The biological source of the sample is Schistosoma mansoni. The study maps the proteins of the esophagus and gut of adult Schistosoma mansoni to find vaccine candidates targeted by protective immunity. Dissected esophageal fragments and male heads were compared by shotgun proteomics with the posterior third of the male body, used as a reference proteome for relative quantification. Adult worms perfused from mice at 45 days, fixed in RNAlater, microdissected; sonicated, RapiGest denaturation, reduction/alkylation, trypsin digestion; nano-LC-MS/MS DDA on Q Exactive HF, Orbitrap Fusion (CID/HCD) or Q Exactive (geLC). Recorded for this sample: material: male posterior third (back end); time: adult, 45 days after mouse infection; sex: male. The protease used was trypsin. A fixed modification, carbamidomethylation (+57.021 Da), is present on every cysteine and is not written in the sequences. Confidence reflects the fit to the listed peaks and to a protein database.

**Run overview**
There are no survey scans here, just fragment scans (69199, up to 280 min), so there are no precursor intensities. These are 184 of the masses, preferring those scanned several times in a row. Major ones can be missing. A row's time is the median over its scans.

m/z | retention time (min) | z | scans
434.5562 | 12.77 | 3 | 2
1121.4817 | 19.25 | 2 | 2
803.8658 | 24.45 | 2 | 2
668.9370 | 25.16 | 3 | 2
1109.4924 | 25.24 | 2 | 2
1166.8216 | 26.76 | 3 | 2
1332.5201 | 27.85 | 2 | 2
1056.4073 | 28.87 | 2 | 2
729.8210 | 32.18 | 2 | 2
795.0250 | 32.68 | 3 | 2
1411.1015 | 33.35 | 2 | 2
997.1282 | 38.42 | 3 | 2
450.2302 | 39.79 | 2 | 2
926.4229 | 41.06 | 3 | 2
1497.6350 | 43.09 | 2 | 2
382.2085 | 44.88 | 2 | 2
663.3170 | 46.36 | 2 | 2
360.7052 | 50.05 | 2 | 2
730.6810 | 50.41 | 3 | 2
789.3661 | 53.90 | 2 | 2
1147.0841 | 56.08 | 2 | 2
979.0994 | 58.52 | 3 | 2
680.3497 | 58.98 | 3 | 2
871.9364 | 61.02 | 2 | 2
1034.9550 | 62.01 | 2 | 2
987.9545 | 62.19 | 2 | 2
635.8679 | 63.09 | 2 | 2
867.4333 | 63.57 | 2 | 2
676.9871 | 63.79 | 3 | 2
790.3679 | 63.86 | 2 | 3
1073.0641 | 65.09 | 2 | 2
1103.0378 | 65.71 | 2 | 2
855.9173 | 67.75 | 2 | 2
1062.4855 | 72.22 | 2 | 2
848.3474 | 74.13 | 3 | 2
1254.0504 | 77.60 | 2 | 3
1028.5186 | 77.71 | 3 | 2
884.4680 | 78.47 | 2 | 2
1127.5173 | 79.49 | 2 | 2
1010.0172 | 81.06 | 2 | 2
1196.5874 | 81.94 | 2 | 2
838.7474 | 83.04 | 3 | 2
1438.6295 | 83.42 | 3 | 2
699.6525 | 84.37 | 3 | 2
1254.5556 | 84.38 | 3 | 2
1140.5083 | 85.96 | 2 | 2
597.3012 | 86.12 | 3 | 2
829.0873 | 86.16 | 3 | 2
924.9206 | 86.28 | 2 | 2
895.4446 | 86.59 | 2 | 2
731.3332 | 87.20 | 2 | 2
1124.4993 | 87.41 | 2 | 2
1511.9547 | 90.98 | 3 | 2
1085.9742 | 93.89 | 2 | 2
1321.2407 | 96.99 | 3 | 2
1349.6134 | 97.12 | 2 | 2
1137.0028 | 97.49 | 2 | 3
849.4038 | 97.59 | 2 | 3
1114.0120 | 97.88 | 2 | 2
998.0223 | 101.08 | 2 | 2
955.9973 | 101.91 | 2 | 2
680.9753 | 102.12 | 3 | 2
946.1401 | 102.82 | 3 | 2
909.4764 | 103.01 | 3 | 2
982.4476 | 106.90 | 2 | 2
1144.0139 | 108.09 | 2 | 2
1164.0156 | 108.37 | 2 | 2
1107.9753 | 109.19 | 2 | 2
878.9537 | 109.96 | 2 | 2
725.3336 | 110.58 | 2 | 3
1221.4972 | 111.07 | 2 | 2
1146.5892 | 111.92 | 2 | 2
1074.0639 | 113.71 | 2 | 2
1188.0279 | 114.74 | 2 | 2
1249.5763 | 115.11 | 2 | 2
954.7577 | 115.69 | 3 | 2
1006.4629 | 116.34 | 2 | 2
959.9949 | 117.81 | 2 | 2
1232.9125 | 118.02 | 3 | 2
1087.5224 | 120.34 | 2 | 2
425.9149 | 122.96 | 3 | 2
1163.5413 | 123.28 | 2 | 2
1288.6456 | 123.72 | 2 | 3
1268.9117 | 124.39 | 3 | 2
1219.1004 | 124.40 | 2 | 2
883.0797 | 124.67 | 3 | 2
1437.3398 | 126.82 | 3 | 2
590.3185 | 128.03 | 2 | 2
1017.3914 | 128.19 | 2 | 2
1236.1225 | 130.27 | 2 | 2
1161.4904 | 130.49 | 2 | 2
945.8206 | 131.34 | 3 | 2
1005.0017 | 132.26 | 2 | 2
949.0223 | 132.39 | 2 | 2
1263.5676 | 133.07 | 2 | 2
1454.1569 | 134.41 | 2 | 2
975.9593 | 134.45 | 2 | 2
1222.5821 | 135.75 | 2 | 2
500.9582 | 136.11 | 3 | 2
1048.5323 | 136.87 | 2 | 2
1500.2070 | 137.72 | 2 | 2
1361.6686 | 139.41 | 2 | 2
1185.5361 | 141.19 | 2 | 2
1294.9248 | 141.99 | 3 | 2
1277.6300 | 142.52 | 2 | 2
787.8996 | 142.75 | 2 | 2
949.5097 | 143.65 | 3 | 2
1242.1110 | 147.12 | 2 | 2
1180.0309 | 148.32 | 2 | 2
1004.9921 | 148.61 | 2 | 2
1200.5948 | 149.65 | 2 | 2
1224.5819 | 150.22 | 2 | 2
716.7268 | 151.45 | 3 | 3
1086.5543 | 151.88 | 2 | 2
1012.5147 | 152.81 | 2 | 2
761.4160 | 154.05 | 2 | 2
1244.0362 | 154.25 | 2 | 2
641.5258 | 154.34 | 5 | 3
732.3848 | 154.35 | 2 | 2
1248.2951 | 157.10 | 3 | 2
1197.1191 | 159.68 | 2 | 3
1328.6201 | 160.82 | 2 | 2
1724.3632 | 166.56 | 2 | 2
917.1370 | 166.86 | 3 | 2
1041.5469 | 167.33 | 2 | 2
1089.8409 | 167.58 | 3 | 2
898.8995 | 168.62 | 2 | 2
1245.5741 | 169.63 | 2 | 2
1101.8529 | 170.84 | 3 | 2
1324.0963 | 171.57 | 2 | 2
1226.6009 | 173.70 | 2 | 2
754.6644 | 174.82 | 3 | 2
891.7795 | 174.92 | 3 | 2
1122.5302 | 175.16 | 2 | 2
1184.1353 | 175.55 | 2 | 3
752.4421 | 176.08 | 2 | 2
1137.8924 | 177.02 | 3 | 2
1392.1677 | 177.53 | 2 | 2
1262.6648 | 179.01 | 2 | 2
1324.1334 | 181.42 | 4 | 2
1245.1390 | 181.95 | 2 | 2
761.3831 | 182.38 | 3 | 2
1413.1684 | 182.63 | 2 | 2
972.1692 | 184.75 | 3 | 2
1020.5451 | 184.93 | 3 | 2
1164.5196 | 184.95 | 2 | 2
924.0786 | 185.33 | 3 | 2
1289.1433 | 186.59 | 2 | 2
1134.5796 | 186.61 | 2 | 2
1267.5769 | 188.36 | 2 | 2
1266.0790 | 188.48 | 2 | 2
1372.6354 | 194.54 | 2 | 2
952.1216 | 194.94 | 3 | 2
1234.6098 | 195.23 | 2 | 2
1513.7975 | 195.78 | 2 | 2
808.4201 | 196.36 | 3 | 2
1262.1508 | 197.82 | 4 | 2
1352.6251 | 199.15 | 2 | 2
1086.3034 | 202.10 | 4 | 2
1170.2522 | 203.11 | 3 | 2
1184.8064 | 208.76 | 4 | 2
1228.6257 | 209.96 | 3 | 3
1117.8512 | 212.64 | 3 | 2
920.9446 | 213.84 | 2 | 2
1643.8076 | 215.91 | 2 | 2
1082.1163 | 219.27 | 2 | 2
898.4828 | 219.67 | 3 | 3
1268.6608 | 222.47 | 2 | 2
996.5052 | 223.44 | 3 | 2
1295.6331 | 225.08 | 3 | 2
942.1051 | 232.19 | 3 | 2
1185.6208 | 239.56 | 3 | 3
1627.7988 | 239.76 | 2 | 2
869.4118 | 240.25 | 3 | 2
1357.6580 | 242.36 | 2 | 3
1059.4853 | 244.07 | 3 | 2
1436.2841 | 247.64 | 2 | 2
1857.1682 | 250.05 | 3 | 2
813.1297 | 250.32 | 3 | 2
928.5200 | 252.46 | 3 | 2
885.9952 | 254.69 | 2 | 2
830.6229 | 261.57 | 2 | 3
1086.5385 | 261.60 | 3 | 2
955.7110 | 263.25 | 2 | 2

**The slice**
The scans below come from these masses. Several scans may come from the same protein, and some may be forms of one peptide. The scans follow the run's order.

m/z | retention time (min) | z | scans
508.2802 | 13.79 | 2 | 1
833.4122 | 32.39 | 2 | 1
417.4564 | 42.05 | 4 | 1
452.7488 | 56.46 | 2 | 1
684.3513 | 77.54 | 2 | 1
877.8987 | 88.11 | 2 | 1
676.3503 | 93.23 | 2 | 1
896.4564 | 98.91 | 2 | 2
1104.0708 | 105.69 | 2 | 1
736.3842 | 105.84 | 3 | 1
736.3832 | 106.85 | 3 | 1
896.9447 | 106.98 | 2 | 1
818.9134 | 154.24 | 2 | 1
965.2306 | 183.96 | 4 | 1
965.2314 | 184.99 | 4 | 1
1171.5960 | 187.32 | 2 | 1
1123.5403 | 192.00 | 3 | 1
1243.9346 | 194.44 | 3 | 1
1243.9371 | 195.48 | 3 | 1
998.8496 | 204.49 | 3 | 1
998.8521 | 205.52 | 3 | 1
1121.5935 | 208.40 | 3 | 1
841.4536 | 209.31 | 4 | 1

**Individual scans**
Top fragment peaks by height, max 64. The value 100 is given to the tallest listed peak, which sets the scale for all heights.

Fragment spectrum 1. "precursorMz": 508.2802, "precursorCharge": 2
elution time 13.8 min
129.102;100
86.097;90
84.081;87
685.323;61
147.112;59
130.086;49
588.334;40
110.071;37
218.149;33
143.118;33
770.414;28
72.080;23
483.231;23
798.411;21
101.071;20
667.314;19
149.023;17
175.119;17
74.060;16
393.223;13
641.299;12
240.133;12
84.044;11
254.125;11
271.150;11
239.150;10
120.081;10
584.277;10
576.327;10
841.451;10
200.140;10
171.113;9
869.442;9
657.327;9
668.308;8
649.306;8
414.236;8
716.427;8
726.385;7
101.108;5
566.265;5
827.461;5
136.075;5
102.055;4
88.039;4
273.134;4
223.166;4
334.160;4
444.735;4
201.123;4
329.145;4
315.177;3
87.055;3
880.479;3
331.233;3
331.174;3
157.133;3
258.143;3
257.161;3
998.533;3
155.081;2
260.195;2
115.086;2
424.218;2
Best candidate: NRPDTTIAK, 99%
Explained peaks: immonium T = 74.060, immonium K-NH3 = 84.081, immonium L/I = 86.097, a1 = 87.055, immonium D = 88.039, immonium K = 101.108, y1-H2O = 129.102, y1-NH3 = 130.086, y1 = 147.112, y2-H2O = 200.140, y2-NH3 = 201.123, y2 = 218.149, b2-NH3 = 254.125, b2 = 271.150, y3 = 331.233, b6-H2O^2 = 334.160, b4 = 483.231, b5-H2O = 566.265, b5 = 584.277, a6 = 657.327, b6-H2O = 667.314, b6 = 685.323, a7 = 770.414, b7 = 798.411, a8 = 841.451, b8 = 869.442

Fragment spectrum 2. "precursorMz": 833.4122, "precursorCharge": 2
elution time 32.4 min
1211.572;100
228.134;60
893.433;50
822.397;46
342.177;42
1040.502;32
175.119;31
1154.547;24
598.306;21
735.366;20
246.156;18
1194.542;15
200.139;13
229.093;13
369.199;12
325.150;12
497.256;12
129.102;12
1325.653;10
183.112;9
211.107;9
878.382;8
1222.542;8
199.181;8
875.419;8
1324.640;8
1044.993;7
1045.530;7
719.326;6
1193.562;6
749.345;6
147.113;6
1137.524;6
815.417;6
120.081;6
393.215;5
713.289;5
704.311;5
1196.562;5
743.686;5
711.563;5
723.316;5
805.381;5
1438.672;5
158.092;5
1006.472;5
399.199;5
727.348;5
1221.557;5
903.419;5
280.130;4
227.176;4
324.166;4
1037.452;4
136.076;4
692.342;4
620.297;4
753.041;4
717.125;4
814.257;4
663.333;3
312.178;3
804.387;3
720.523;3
Best candidate: LNNIGNFASHTQGHR, 99%
Explained peaks: immonium F = 120.081, y1-NH3 = 158.092, y1 = 175.119, a2 = 200.139, b2-NH3 = 211.107, b2 = 228.134, internal NN = 229.093, y2 = 312.178, b3-H2O = 324.166, b3-NH3 = 325.150, b3 = 342.177, y3 = 369.199, internal NNIG = 399.199, y4 = 497.256, y5 = 598.306, y6 = 735.366, y7-H2O = 804.387, y7 = 822.397, y8-H2O = 875.419, y8 = 893.433, y9 = 1040.502, y10-NH3 = 1137.524, y10 = 1154.547, y11-H2O = 1193.562, y11-NH3 = 1194.542, y11 = 1211.572, y12 = 1324.640, y12+i = 1325.653

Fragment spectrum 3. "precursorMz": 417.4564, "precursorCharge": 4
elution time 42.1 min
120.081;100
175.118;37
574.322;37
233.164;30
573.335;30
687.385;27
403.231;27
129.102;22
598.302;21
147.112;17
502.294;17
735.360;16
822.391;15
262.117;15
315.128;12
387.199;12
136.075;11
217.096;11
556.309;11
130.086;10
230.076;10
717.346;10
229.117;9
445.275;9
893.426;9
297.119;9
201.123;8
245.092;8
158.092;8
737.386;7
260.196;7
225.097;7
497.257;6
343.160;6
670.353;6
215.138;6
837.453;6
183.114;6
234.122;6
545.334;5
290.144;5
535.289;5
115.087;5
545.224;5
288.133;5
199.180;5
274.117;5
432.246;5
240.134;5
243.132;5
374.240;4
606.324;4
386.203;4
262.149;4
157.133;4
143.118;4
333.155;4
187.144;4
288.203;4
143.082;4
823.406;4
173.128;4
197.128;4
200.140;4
Relative to scan 2, the neutral mass is about 0.99 Da heavier. Recurring here: that scan's y1, y4, y5, y6, y7 and y8. Moved by the same mass: scan 2's b2 to 229.117, b3 to 343.160.
Best candidate: LN[Deamidated]NIGNFASHTQGHR, 90% / LNN[Deamidated]IGNFASHTQGHR, 5%
Explained peaks for the leading candidate: immonium F = 120.081, y1-NH3 = 158.092, y1 = 175.118, a2 = 201.123, b2 = 229.117, internal NFA = 333.155, b3 = 343.160, y4 = 497.257, y5 = 598.302, y6-H2O = 717.346, y6 = 735.360, y7 = 822.391, y8 = 893.426

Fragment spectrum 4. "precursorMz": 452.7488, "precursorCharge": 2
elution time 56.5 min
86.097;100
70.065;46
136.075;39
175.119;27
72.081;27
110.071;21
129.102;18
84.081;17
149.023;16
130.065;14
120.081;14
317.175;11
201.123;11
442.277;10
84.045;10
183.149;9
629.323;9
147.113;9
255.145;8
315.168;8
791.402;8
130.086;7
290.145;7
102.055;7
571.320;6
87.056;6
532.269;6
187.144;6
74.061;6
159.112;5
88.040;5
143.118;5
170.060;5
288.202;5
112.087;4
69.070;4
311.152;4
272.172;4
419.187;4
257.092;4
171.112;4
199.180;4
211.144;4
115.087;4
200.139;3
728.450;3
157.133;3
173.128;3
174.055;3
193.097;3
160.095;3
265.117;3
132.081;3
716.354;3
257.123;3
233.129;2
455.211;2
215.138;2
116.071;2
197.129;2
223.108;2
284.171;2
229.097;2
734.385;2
Best candidate: IGYEGLPR, 99%
Explained peaks: immonium P = 70.065, immonium E-H2O = 84.045, immonium L/I = 86.097, immonium E = 102.055, immonium R-NH3 = 112.087, immonium Y = 136.075, a2 = 143.118, b2 = 171.112, y1 = 175.119, internal LP-CO = 183.149, internal LP = 211.144, y2-NH3 = 255.145, y2 = 272.172, y4 = 442.277, y5 = 571.320, y6 = 734.385, y7 = 791.402
Probable co-eluting peptide: WSPLEDR (2+, m/z 451.72): y2 = 290.145, y3 = 419.187, y4 = 532.269, y5 = 629.323, y6 = 716.354

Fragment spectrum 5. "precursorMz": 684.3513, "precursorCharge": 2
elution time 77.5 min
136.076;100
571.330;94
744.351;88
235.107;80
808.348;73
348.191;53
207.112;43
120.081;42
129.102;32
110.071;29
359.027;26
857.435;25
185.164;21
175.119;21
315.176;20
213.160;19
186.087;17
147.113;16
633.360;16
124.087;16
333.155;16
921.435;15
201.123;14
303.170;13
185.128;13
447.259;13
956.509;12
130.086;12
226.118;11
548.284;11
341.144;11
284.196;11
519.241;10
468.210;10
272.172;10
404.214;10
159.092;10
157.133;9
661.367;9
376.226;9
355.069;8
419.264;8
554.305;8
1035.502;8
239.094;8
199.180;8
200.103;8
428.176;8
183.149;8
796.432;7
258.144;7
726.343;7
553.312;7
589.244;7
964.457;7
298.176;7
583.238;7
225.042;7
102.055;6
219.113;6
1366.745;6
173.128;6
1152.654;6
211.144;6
Best candidate: YAIVLPQDSSM[Oxidation]K, 90%
Explained peaks: y1-H2O = 129.102, y1-NH3 = 130.086, immonium Y = 136.076, y1 = 147.113, a2 = 207.112, b2 = 235.107, internal AIV = 284.196, internal PQD = 341.144, b3 = 348.191, y4-CH4SO = 404.214, a4 = 419.264, internal PQDS = 428.176, b4 = 447.259, y4 = 468.210, y5-CH4SO = 519.241, y5 = 583.238, y7-CH4SO = 744.351, y7 = 808.348, y8-CH4SO = 857.435, y8 = 921.435

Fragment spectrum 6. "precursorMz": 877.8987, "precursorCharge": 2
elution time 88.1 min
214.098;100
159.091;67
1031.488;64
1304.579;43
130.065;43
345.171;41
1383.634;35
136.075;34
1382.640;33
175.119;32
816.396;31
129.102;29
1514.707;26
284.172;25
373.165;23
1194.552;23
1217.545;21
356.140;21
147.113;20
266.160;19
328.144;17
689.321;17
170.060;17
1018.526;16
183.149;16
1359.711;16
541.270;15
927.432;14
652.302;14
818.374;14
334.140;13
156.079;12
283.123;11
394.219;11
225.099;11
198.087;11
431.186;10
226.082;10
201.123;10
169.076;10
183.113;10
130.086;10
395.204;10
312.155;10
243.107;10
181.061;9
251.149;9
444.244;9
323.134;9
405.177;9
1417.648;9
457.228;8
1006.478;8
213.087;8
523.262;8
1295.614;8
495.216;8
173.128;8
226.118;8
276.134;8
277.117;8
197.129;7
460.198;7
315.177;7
Best candidate: WWSTYSQFQEQHK, 99%
Explained peaks: y1-H2O = 129.102, y1-NH3 = 130.086, immonium Y = 136.075, y1 = 147.113, immonium W = 159.091, y2-H2O = 266.160, y2 = 284.172, a2 = 345.171, b2 = 373.165, y3-H2O = 394.219, y3-NH3 = 395.204, internal FQE = 405.177, b3 = 460.198, y4-H2O = 523.262, y4 = 541.270, y5-NH3 = 652.302, y6 = 816.396, y7-NH3 = 927.432, y8 = 1031.488, y9 = 1194.552, y11 = 1382.640, y11+i = 1383.634

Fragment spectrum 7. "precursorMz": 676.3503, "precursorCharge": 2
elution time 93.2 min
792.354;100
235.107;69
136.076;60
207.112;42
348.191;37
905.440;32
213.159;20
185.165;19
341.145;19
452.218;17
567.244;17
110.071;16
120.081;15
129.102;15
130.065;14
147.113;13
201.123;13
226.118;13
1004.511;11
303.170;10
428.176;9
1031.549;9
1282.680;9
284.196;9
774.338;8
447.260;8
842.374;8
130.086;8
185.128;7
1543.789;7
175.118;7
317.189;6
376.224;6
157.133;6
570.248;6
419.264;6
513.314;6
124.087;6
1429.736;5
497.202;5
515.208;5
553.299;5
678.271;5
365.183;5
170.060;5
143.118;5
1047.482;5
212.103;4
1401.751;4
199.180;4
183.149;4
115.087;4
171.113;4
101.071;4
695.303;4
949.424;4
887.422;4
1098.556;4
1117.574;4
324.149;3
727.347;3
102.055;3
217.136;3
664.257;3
Relative to scan 5, this peptide measures about 16.00 Da lighter. Shared peaks include that scan's b2, b3, b4 and y1. Shifted by that mass: that scan's y4 to 452.218, y5 to 567.244, y7 to 792.354, y8 to 905.440.
Best candidate: YAIVLPQDSSMK, 99%
Explained peaks: immonium Q = 101.071, y1-H2O = 129.102, y1-NH3 = 130.086, immonium Y = 136.076, y1 = 147.113, internal AI-CO = 157.133, internal AI = 185.128, internal IV-CO = 185.165, a2 = 207.112, internal IV = 213.159, internal PQ = 226.118, b2 = 235.107, internal AIV = 284.196, internal PQD = 341.145, b3 = 348.191, y3 = 365.183, a4 = 419.264, internal PQDS = 428.176, b4 = 447.260, y4 = 452.218, internal PQDSS = 515.208, y5 = 567.244, y6-NH3 = 678.271, y6 = 695.303, y7-H2O = 774.338, y7 = 792.354, y8-H2O = 887.422, y8 = 905.440, y9 = 1004.511

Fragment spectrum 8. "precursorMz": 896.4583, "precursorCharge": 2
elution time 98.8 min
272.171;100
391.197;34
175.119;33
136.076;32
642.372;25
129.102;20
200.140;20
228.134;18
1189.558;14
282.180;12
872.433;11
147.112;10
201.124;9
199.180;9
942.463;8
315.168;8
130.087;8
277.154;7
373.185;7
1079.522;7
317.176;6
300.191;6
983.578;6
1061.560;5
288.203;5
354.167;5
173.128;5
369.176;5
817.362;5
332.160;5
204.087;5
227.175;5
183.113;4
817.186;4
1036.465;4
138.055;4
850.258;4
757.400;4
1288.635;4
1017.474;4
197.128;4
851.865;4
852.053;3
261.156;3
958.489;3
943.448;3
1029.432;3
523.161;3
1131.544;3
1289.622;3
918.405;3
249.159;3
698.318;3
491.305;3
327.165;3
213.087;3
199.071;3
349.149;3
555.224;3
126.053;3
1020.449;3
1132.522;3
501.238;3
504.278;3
Best candidate: NLYLVTTDNGWKDPR, 99%
Explained peaks: immonium Y = 136.076, internal VT-CO = 173.128, y1 = 175.119, internal VT-H2O = 183.113, a2 = 200.140, internal VT = 201.124, internal DP = 213.087, b2 = 228.134, internal LY-CO = 249.159, y2 = 272.171, internal LY = 277.154, b3-H2O = 373.185, b3 = 391.197, b4 = 504.278, y7 = 872.433, y10 = 1189.558, y11 = 1288.635

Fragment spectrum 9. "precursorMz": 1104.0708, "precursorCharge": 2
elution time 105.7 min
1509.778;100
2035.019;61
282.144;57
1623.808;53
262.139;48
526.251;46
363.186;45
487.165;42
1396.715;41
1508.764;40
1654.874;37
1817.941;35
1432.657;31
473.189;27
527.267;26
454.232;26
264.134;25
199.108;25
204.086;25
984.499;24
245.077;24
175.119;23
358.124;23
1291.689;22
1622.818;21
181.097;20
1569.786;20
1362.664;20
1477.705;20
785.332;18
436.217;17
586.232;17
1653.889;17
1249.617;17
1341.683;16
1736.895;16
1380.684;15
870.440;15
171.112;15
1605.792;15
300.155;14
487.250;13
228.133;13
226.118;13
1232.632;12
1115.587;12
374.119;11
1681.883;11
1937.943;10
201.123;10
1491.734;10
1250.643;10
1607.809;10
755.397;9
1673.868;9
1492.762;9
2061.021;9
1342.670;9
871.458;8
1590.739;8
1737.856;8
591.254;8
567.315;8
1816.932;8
Best candidate: ATPTTINPYRPELNIYTDK, 99%
Explained peaks: y2 = 262.139, internal TPT-H2O = 282.144, internal TPT = 300.155, y3 = 363.186, b5-H2O = 454.232, y4 = 526.251, b6-H2O = 567.315, b10 = 1115.587, b12 = 1341.683, y12-NH3 = 1491.734, y12 = 1508.764, y13-NH3 = 1605.792, y13 = 1622.818, a15 = 1653.889, b15 = 1681.883, y17 = 2035.019, b18 = 2061.021

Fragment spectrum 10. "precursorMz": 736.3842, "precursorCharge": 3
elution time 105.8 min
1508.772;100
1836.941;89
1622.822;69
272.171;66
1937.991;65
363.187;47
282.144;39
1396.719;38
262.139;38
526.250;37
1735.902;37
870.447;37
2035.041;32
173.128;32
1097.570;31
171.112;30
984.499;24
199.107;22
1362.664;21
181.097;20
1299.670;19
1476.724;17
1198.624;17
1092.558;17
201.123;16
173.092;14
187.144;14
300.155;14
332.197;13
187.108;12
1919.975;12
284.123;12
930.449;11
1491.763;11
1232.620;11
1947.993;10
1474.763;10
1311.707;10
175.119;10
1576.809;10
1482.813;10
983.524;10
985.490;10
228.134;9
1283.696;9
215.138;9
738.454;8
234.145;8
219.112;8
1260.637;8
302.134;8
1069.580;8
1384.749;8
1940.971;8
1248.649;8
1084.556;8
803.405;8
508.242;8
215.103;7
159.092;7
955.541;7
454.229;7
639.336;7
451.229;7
Same neutral mass as scan 9, at another charge and at about the same time. The peaks in common include scan 9's y2, y3, y4, y12, y13 and y17.
Best candidate: ATPTTINPYRPELNIYTDK, 99%
Explained peaks: internal TP-CO = 171.112, b2 = 173.092, internal TP-H2O = 181.097, internal TI-CO = 187.144, internal TP = 199.107, internal TI = 215.138, internal IN = 228.134, y2 = 262.139, internal TPT-H2O = 282.144, internal TPT = 300.155, y3 = 363.187, b5-H2O = 454.229, y4-H2O = 508.242, y4 = 526.250, y5 = 639.336, y13-NH3^2 = 803.405, y9 = 1092.558, b10-H2O = 1097.570, y10 = 1248.649, y12-NH3 = 1491.763, y12 = 1508.772, y13 = 1622.822, y14 = 1735.902, y15 = 1836.941, y16-H2O = 1919.975, y16 = 1937.991, y17 = 2035.041

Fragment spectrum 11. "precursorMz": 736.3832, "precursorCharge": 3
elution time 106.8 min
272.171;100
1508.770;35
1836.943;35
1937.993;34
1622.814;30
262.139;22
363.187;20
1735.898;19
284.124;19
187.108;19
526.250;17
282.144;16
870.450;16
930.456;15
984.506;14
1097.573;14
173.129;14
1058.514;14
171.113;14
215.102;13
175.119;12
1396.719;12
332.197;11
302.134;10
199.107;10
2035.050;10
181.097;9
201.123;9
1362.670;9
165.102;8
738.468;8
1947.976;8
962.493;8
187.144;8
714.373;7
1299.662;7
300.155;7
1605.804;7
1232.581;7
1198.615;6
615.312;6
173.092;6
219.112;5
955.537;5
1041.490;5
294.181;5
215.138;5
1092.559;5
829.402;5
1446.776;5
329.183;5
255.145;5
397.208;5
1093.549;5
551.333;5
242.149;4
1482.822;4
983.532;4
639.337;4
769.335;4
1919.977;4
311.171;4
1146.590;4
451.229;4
The same neutral mass as scan 9, at another charge. Shared peaks include scan 9's y2, y3, y4, y12, y13 and y17.
Best candidate: ATPTTINPYRPELNIYTDK, 99%
Explained peaks: b2 = 173.092, a3 = 242.149, y2 = 262.139, internal TPT-H2O = 282.144, internal TPT = 300.155, internal TIN-H2O = 311.171, internal TIN = 329.183, y3 = 363.187, y4 = 526.250, y5 = 639.337, y9 = 1092.559, b10-H2O = 1097.573, y12 = 1508.770, y13 = 1622.814, y14 = 1735.898, y15 = 1836.943, y16-H2O = 1919.977, y16 = 1937.993, y17 = 2035.050

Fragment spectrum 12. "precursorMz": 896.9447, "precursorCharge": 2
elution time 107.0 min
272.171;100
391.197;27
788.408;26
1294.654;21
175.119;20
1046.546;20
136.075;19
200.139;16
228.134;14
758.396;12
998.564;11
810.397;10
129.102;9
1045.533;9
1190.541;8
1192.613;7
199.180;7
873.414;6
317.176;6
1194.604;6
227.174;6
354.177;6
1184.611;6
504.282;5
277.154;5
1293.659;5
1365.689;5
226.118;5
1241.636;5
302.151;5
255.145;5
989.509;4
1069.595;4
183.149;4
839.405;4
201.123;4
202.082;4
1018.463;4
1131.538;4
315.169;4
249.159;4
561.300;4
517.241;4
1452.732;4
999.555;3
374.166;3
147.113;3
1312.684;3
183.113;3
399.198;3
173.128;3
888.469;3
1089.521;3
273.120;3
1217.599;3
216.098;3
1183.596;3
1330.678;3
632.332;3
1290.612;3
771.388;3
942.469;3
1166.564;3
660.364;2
Against scan 8, this peptide measures about 0.97 Da heavier. The peaks in common include scan 8's b2, b3, b4, y1 and y2. Shifted by that mass: that scan's y7 to 873.414, y10 to 1190.541.
Best candidate: NLYLVTTDN[Deamidated]GWKDPR, 99%
Explained peaks: immonium Y = 136.075, internal VT-CO = 173.128, y1 = 175.119, internal VT-H2O = 183.113, a2 = 200.139, internal VT = 201.123, b2 = 228.134, internal LY-CO = 249.159, y2-NH3 = 255.145, y2 = 272.171, internal LY = 277.154, b3-NH3 = 374.166, b3 = 391.197, b4 = 504.282, y6 = 758.396, y7 = 873.414, b9-NH3 = 1018.463, y10 = 1190.541

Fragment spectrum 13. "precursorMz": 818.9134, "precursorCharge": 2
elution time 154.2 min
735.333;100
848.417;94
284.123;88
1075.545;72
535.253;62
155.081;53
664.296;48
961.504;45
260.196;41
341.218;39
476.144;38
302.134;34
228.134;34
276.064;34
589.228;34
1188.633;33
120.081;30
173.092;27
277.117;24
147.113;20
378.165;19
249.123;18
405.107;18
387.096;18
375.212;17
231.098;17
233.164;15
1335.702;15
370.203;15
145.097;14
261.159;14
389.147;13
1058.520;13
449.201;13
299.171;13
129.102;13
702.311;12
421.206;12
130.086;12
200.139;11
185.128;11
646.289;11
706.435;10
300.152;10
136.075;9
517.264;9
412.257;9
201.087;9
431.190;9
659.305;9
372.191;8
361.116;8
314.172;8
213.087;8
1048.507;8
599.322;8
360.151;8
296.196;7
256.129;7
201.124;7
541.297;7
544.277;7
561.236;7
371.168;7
Best candidate: ATEFLNLLAECDIK, 99%
Explained peaks: immonium F = 120.081, y1-H2O = 129.102, y1-NH3 = 130.086, a2 = 145.097, y1 = 147.113, b2-H2O = 155.081, b2 = 173.092, internal LA = 185.128, internal LN-CO = 200.139, internal AE = 201.087, internal TE-H2O = 213.087, internal LN = 228.134, internal TE = 231.098, internal FL-CO = 233.164, internal EF-CO = 249.123, y2 = 260.196, internal FL = 261.159, internal CD = 276.064, internal EF = 277.117, b3-H2O = 284.123, b3 = 302.134, internal LAE = 314.172, internal LNL = 341.218, internal AEC = 361.116, internal TEF = 378.165, internal ECD-H2O = 387.096, internal CDI = 389.147, internal ECD = 405.107, internal NLLA = 412.257, a4 = 421.206, b4-H2O = 431.190, b4 = 449.201, internal AECD = 476.144, y4 = 535.253, b5-H2O = 544.277, y5-H2O = 646.289, b6-NH3 = 659.305, y5 = 664.296, y6 = 735.333, y7 = 848.417, y8 = 961.504, y9-NH3 = 1058.520, y9 = 1075.545, y10 = 1188.633, y11 = 1335.702

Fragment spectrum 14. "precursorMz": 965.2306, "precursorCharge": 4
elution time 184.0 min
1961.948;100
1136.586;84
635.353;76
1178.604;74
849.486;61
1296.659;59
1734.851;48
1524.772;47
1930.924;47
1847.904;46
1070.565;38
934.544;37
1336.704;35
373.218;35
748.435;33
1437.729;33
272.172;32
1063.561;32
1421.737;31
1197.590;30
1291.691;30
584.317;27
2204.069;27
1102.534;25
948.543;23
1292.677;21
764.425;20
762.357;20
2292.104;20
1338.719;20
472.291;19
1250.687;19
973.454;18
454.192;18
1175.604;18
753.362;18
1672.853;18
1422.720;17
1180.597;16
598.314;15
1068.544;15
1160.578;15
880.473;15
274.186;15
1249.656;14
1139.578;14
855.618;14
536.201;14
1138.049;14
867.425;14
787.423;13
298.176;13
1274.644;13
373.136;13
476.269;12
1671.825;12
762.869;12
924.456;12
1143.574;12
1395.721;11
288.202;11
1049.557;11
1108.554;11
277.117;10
Best candidate: KTPYGSQLNFHYSPINNLESFELDDVTIYVTPR, 99%
Explained peaks: y2 = 272.172, internal FE = 277.117, internal SPI = 298.176, y3 = 373.218, y4 = 472.291, y5 = 635.353, y6 = 748.435, b13-H2O^2 = 753.362, b13^2 = 762.357, y7 = 849.486, b15^2 = 867.425, b16^2 = 924.456, y8 = 948.543, y9 = 1063.561, b19^2 = 1102.534, b10 = 1136.586, y10-H2O = 1160.578, y10 = 1178.604, y11-NH3 = 1274.644, y11 = 1291.691, b30-NH3^2 = 1734.851, b16 = 1847.904, b17 = 1961.948, b19 = 2204.069

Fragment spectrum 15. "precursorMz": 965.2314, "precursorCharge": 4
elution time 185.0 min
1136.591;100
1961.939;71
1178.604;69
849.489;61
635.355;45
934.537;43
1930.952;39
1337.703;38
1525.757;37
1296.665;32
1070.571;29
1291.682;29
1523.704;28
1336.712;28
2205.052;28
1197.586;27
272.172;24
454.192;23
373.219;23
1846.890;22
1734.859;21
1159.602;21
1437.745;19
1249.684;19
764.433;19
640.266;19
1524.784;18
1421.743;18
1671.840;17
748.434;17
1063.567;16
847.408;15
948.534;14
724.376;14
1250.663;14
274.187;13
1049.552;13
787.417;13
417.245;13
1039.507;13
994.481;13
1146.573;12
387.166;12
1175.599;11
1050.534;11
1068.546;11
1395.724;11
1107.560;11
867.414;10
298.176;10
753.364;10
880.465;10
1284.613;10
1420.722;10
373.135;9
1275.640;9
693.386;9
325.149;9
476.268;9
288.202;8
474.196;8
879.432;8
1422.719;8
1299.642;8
Same precursor as scan 14. Shared peaks include scan 14's y3, y5, y6, y7, y8, y9, y10 and y11.
Best candidate: KTPYGSQLNFHYSPINNLESFELDDVTIYVTPR, 90%
Explained peaks: y2 = 272.172, internal SPI = 298.176, y3 = 373.219, y5 = 635.355, y6 = 748.434, b13-H2O^2 = 753.364, y7 = 849.489, y8 = 948.534, y9 = 1063.567, b10 = 1136.591, y20-NH3^2 = 1159.602, y10 = 1178.604, y22-NH3^2 = 1284.613, y11 = 1291.682, y12 = 1420.722, b13 = 1523.704, b30-NH3^2 = 1734.859, b17 = 1961.939

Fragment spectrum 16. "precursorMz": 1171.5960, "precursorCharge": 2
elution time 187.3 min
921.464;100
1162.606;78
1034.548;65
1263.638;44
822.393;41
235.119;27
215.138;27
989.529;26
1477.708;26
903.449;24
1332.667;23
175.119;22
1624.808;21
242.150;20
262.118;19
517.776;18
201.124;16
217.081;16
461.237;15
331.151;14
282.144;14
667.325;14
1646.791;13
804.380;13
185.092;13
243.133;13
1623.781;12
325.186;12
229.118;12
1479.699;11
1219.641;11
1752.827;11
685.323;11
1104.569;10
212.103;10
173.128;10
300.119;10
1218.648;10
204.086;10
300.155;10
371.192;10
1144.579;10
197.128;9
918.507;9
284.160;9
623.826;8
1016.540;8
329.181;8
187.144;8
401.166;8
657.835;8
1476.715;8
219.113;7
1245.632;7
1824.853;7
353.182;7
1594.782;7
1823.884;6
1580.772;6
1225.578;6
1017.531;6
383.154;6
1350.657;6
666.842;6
Best candidate: HPNLCTVVLQTSETTVTLIES, 90%
Explained peaks: internal TV-CO = 173.128, internal TL-CO = 187.144, internal TL-H2O = 197.128, internal TV = 201.124, internal PN = 212.103, internal TL = 215.138, y2-H2O = 217.081, b2 = 235.119, internal LQ = 242.150, internal IE = 243.133, internal PNL = 325.186, b3-H2O = 331.151, b11-NH3^2 = 623.826, b12-H2O^2 = 666.842, b12-NH3^2 = 667.325, b7-H2O = 804.380, b7 = 822.393, b8-H2O = 903.449, b8 = 921.464, b9-H2O = 1016.540, b9-NH3 = 1017.531, b9 = 1034.548, b10-H2O = 1144.579, b10 = 1162.606, b11-H2O = 1245.632, b11 = 1263.638, b12-H2O = 1332.667, b14 = 1580.772

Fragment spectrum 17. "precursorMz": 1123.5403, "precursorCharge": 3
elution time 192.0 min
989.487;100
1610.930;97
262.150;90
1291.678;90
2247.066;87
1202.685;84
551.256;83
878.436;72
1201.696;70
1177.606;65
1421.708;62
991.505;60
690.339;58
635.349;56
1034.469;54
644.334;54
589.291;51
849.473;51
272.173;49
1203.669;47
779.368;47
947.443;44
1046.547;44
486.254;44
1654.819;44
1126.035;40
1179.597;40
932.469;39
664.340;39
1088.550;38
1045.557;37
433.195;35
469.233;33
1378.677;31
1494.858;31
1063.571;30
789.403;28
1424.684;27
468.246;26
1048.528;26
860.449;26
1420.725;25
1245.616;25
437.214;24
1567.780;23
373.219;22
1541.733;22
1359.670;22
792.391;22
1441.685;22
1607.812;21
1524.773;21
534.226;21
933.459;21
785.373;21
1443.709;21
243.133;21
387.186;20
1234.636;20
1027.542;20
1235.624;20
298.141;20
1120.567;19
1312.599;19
Compared with scan 14, the neutral mass is about 489.29 Da lighter. The peaks in common include that scan's y2, y3, y5, y7, y9 and y11.
Best candidate: GSQLNFHYSPINNLESFELDDVTIYVTPR, 90%
Explained peaks: y2 = 272.173, y3 = 373.219, y5 = 635.349, y7 = 849.473, b8 = 947.443, b9 = 1034.469, y9-H2O = 1045.557, y9-NH3 = 1046.547, y9 = 1063.571, y11 = 1291.678, y12 = 1420.725, y13 = 1567.780, y14 = 1654.819

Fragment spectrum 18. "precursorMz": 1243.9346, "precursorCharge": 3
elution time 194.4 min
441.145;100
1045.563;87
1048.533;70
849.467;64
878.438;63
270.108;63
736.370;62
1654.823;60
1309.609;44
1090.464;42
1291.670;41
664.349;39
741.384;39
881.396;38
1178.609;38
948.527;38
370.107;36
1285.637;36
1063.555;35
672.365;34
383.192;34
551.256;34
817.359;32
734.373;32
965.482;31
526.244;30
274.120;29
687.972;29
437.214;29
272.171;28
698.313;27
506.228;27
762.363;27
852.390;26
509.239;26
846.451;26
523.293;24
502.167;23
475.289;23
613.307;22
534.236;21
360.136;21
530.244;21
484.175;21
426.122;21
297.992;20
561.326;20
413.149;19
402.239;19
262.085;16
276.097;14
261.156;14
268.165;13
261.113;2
Against scan 14, this peptide measures about 128.11 Da lighter. The peaks in common include scan 14's y2, y7, y8, y9, y10 and y11. Shifted by that mass, divided by the ion's charge: scan 14's b13^2 to 698.313 (b12^2 here).
Best candidate: TPYGSQLNFHYSPINNLESFELDDVTIYVTPR, 60% / other, 40%
Explained peaks: y2 = 272.171, b5 = 506.228, y9-H2O^2 = 523.293, b12^2 = 698.313, y7 = 849.467, y8 = 948.527, y9-H2O = 1045.563, y9 = 1063.555, y10 = 1178.609, y11 = 1291.670, y14 = 1654.823

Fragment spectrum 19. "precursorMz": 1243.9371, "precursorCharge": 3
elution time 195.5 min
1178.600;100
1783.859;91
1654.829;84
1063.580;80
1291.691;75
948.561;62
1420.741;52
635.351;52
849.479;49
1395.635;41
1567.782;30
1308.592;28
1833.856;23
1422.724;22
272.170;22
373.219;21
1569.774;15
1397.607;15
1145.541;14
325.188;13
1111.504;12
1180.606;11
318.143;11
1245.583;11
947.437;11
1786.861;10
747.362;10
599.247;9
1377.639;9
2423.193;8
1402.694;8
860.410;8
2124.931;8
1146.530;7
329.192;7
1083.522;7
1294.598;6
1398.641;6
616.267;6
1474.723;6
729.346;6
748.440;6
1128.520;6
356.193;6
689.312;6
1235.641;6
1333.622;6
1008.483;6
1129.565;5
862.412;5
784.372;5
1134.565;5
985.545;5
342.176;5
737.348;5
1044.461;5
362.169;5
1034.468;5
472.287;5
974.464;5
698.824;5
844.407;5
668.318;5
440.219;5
Against scan 14, this peptide measures about 128.10 Da lighter. The peaks in common include scan 14's y4, y5, y6, y7, y8, y9, y10 and y11. Shifted by that mass, divided by the ion's charge: that scan's b10 to 1008.483 (b9 here), b16^2 to 860.410 (b15^2 here), b17 to 1833.856 (b16 here).
Best candidate: TPYGSQLNFHYSPINNLESFELDDVTIYVTPR, 99%
Explained peaks: y2 = 272.170, internal PYG = 318.143, internal PIN = 325.188, internal INN = 342.176, y3-NH3 = 356.193, b3 = 362.169, y3 = 373.219, y4 = 472.287, b6-H2O = 616.267, y5 = 635.351, b12-H2O^2 = 689.312, b7-H2O = 729.346, b7 = 747.362, y6 = 748.440, y7 = 849.479, b15^2 = 860.410, y8 = 948.561, b9 = 1008.483, y9 = 1063.580, b10-NH3 = 1128.520, b10 = 1145.541, b20-H2O^2 = 1146.530, y10 = 1178.600, y11 = 1291.691, b11 = 1308.592, b12-H2O = 1377.639, b12 = 1395.635, y12-H2O = 1402.694, y12 = 1420.741, y13 = 1567.782, y14 = 1654.829, y15 = 1783.859, b16 = 1833.856

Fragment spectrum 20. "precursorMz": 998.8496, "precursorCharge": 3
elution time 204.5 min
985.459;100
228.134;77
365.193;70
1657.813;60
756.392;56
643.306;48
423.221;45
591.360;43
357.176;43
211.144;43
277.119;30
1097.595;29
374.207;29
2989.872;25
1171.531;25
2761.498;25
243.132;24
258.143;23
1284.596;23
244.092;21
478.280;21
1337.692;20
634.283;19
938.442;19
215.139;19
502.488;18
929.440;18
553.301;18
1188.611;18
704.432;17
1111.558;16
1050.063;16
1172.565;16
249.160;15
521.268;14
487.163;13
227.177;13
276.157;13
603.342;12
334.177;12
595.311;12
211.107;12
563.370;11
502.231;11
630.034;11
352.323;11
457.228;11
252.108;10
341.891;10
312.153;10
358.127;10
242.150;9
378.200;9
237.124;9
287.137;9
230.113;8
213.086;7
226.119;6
Best candidate: NLENYLLLNHIPLYLWGGDIGYFEK, 90%
Explained peaks: b2-NH3 = 211.107, internal IP = 211.144, internal LE-CO = 215.139, internal LL = 227.177, b2 = 228.134, internal LE = 243.132, internal EN = 244.092, internal NH = 252.108, y2-H2O = 258.143, y2 = 276.157, internal FE = 277.119, internal IGY = 334.177, b3 = 357.176, internal LNH = 365.193, internal PLY = 374.207, y3 = 423.221, b5 = 634.283, y5 = 643.306, y6 = 756.392, y9 = 985.459, b19-NH3^2 = 1111.558, y10 = 1171.531, y14 = 1657.813

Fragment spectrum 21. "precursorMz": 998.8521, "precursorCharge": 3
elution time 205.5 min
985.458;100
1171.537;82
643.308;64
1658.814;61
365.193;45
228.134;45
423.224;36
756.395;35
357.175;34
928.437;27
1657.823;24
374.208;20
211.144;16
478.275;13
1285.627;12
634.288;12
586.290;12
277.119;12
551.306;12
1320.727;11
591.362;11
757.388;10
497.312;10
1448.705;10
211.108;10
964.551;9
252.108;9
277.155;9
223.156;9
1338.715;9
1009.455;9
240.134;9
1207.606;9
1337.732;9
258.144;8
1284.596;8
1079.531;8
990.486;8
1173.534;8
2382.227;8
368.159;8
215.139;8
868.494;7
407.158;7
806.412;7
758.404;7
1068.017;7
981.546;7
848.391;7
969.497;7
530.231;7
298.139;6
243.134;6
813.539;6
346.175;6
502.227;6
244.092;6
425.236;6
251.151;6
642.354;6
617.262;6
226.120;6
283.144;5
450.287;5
The same precursor as scan 20. The peaks in common include scan 20's b3, b5, y3, y5, y6, y9, y10 and y14.
Best candidate: NLENYLLLNHIPLYLWGGDIGYFEK, 90%
Explained peaks: b2-NH3 = 211.108, internal IP = 211.144, internal LE-CO = 215.139, internal HI-CO = 223.156, b2 = 228.134, internal LE = 243.134, internal EN = 244.092, internal HI = 251.151, internal NH = 252.108, y2-H2O = 258.144, internal FE = 277.119, internal YL = 277.155, b3 = 357.175, internal LNH = 365.193, internal GYF = 368.159, internal PLY = 374.208, internal ENY = 407.158, y3 = 423.224, internal LLNH = 478.275, y4 = 586.290, b5-NH3 = 617.262, b5 = 634.288, y5 = 643.308, y6 = 756.395, y8 = 928.437, y9 = 985.458, y10 = 1171.537, b10-NH3 = 1207.606, b11 = 1337.732, y14 = 1657.823

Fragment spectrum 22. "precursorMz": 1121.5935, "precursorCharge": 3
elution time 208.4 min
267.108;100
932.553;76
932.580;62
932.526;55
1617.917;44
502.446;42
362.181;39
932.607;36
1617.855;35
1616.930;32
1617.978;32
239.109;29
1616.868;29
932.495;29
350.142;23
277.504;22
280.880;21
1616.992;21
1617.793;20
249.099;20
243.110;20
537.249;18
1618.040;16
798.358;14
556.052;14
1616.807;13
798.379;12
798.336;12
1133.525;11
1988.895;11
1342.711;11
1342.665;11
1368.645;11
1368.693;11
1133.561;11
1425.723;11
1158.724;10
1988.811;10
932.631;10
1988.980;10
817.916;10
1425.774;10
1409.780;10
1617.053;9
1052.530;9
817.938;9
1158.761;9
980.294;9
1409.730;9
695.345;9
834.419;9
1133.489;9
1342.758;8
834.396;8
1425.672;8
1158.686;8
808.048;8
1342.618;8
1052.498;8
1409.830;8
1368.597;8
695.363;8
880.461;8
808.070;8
Best candidate: HEITTTDLAATN[Deamidated]GVAHIIEDTLIPLSVITFR, 65% / other, 35%
Explained peaks: a2 = 239.109, b2-H2O = 249.099, b2 = 267.108, b3-H2O = 362.181, b7 = 798.358, y8 = 932.553, b20^2 = 1052.498, y10 = 1158.724, b14 = 1425.672, y14 = 1616.930, b19 = 1988.980

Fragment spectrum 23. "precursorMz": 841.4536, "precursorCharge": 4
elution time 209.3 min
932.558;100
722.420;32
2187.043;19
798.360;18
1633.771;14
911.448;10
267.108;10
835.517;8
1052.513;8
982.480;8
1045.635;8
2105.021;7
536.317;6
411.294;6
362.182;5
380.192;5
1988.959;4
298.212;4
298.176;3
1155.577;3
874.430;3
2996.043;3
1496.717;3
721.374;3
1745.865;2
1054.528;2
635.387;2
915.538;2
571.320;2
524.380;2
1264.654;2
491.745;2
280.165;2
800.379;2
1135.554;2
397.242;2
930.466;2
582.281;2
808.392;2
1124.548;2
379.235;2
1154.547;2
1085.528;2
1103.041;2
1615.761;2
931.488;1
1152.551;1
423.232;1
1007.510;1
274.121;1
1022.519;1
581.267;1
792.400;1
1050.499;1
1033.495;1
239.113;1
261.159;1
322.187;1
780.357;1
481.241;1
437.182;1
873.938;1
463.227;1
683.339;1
Best candidate: HEITTTDLAATN[Deamidated]GVAHIIEDTLIPLSVITFR, 90%
Explained peaks: a2 = 239.113, b2 = 267.108, internal PLS-H2O = 280.165, internal PLS = 298.176, y2 = 322.187, b3-H2O = 362.182, b3 = 380.192, internal PLSV = 397.242, y3 = 423.232, b4-H2O = 463.227, b4 = 481.241, b9^2 = 491.745, y4 = 536.317, b5 = 582.281, y5 = 635.387, b6 = 683.339, y6 = 722.420, b7-H2O = 780.357, b7 = 798.360, b16-H2O^2 = 808.392, y7 = 835.517, b17^2 = 873.938, b8 = 911.448, y8-NH3 = 915.538, b18^2 = 930.466, y8 = 932.558, b9 = 982.480, y9 = 1045.635, b20^2 = 1052.513, b21^2 = 1103.041, b11 = 1154.547, b24^2 = 1264.654, b15 = 1496.717, b16-H2O = 1615.761, b16 = 1633.771, b19 = 1988.959, b21-H2O = 2187.043

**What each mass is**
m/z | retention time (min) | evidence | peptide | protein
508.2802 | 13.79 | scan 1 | NRPDTTIAK | Gynecophoral canal protein (A0A3Q0KVH0)
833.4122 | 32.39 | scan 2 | LNNIGNFASHTQGHR | Gynecophoral canal protein (A0A3Q0KVH0)
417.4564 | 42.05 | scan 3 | LN[Deamidated]NIGNFASHTQGHR (site uncertain) | Gynecophoral canal protein (A0A3Q0KVH0)
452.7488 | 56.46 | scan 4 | IGYEGLPR | Gynecophoral canal protein (A0A3Q0KVH0)
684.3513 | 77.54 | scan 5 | YAIVLPQDSSM[Oxidation]K | Gynecophoral canal protein (A0A3Q0KVH0)
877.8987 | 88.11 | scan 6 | WWSTYSQFQEQHK | Gynecophoral canal protein (A0A3Q0KVH0)
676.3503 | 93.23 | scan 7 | YAIVLPQDSSMK | Gynecophoral canal protein (A0A3Q0KVH0)
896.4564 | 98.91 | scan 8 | NLYLVTTDNGWKDPR | Gynecophoral canal protein (A0A3Q0KVH0)
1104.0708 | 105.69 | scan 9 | ATPTTINPYRPELNIYTDK | Gynecophoral canal protein (A0A3Q0KVH0)
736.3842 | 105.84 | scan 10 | ATPTTINPYRPELNIYTDK | Gynecophoral canal protein (A0A3Q0KVH0)
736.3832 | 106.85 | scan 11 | ATPTTINPYRPELNIYTDK | Gynecophoral canal protein (A0A3Q0KVH0)
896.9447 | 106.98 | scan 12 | NLYLVTTDN[Deamidated]GWKDPR | Gynecophoral canal protein (A0A3Q0KVH0)
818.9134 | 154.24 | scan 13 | ATEFLNLLAECDIK | Gynecophoral canal protein (A0A3Q0KVH0)
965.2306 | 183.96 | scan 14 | KTPYGSQLNFHYSPINNLESFELDDVTIYVTPR | Gynecophoral canal protein (A0A3Q0KVH0)
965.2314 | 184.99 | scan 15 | KTPYGSQLNFHYSPINNLESFELDDVTIYVTPR | Gynecophoral canal protein (A0A3Q0KVH0)
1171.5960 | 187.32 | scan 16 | HPNLCTVVLQTSETTVTLIES | Gynecophoral canal protein (A0A3Q0KVH0)
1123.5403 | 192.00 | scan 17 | GSQLNFHYSPINNLESFELDDVTIYVTPR | Gynecophoral canal protein (A0A3Q0KVH0)
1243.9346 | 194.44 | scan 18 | TPYGSQLNFHYSPINNLESFELDDVTIYVTPR (uncertain) | Gynecophoral canal protein (A0A3Q0KVH0), if the peptide is right
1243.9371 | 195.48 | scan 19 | TPYGSQLNFHYSPINNLESFELDDVTIYVTPR | Gynecophoral canal protein (A0A3Q0KVH0)
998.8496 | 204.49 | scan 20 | NLENYLLLNHIPLYLWGGDIGYFEK | Gynecophoral canal protein (A0A3Q0KVH0)
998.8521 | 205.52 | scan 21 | NLENYLLLNHIPLYLWGGDIGYFEK | Gynecophoral canal protein (A0A3Q0KVH0)
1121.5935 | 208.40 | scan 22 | HEITTTDLAATN[Deamidated]GVAHIIEDTLIPLSVITFR (uncertain) | Gynecophoral canal protein (A0A3Q0KVH0), if the peptide is right
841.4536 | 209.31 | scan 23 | HEITTTDLAATN[Deamidated]GVAHIIEDTLIPLSVITFR | Gynecophoral canal protein (A0A3Q0KVH0)

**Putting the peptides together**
- Scans 1, 2, 3, 4, 5, 6, 7, 8, 9, 10, 11, 12, 13, 14, 15, 16, 17, 19, 20, 21 and 23: 14 peptides of Gynecophoral canal protein (A0A3Q0KVH0). These scans cover residues 357-387, 401-414, 421-445, 469-483, 499-531, 546-554, 574-632, 658-665 and 740-760 of its 760 residues. Scans 18 and 22 may belong here too.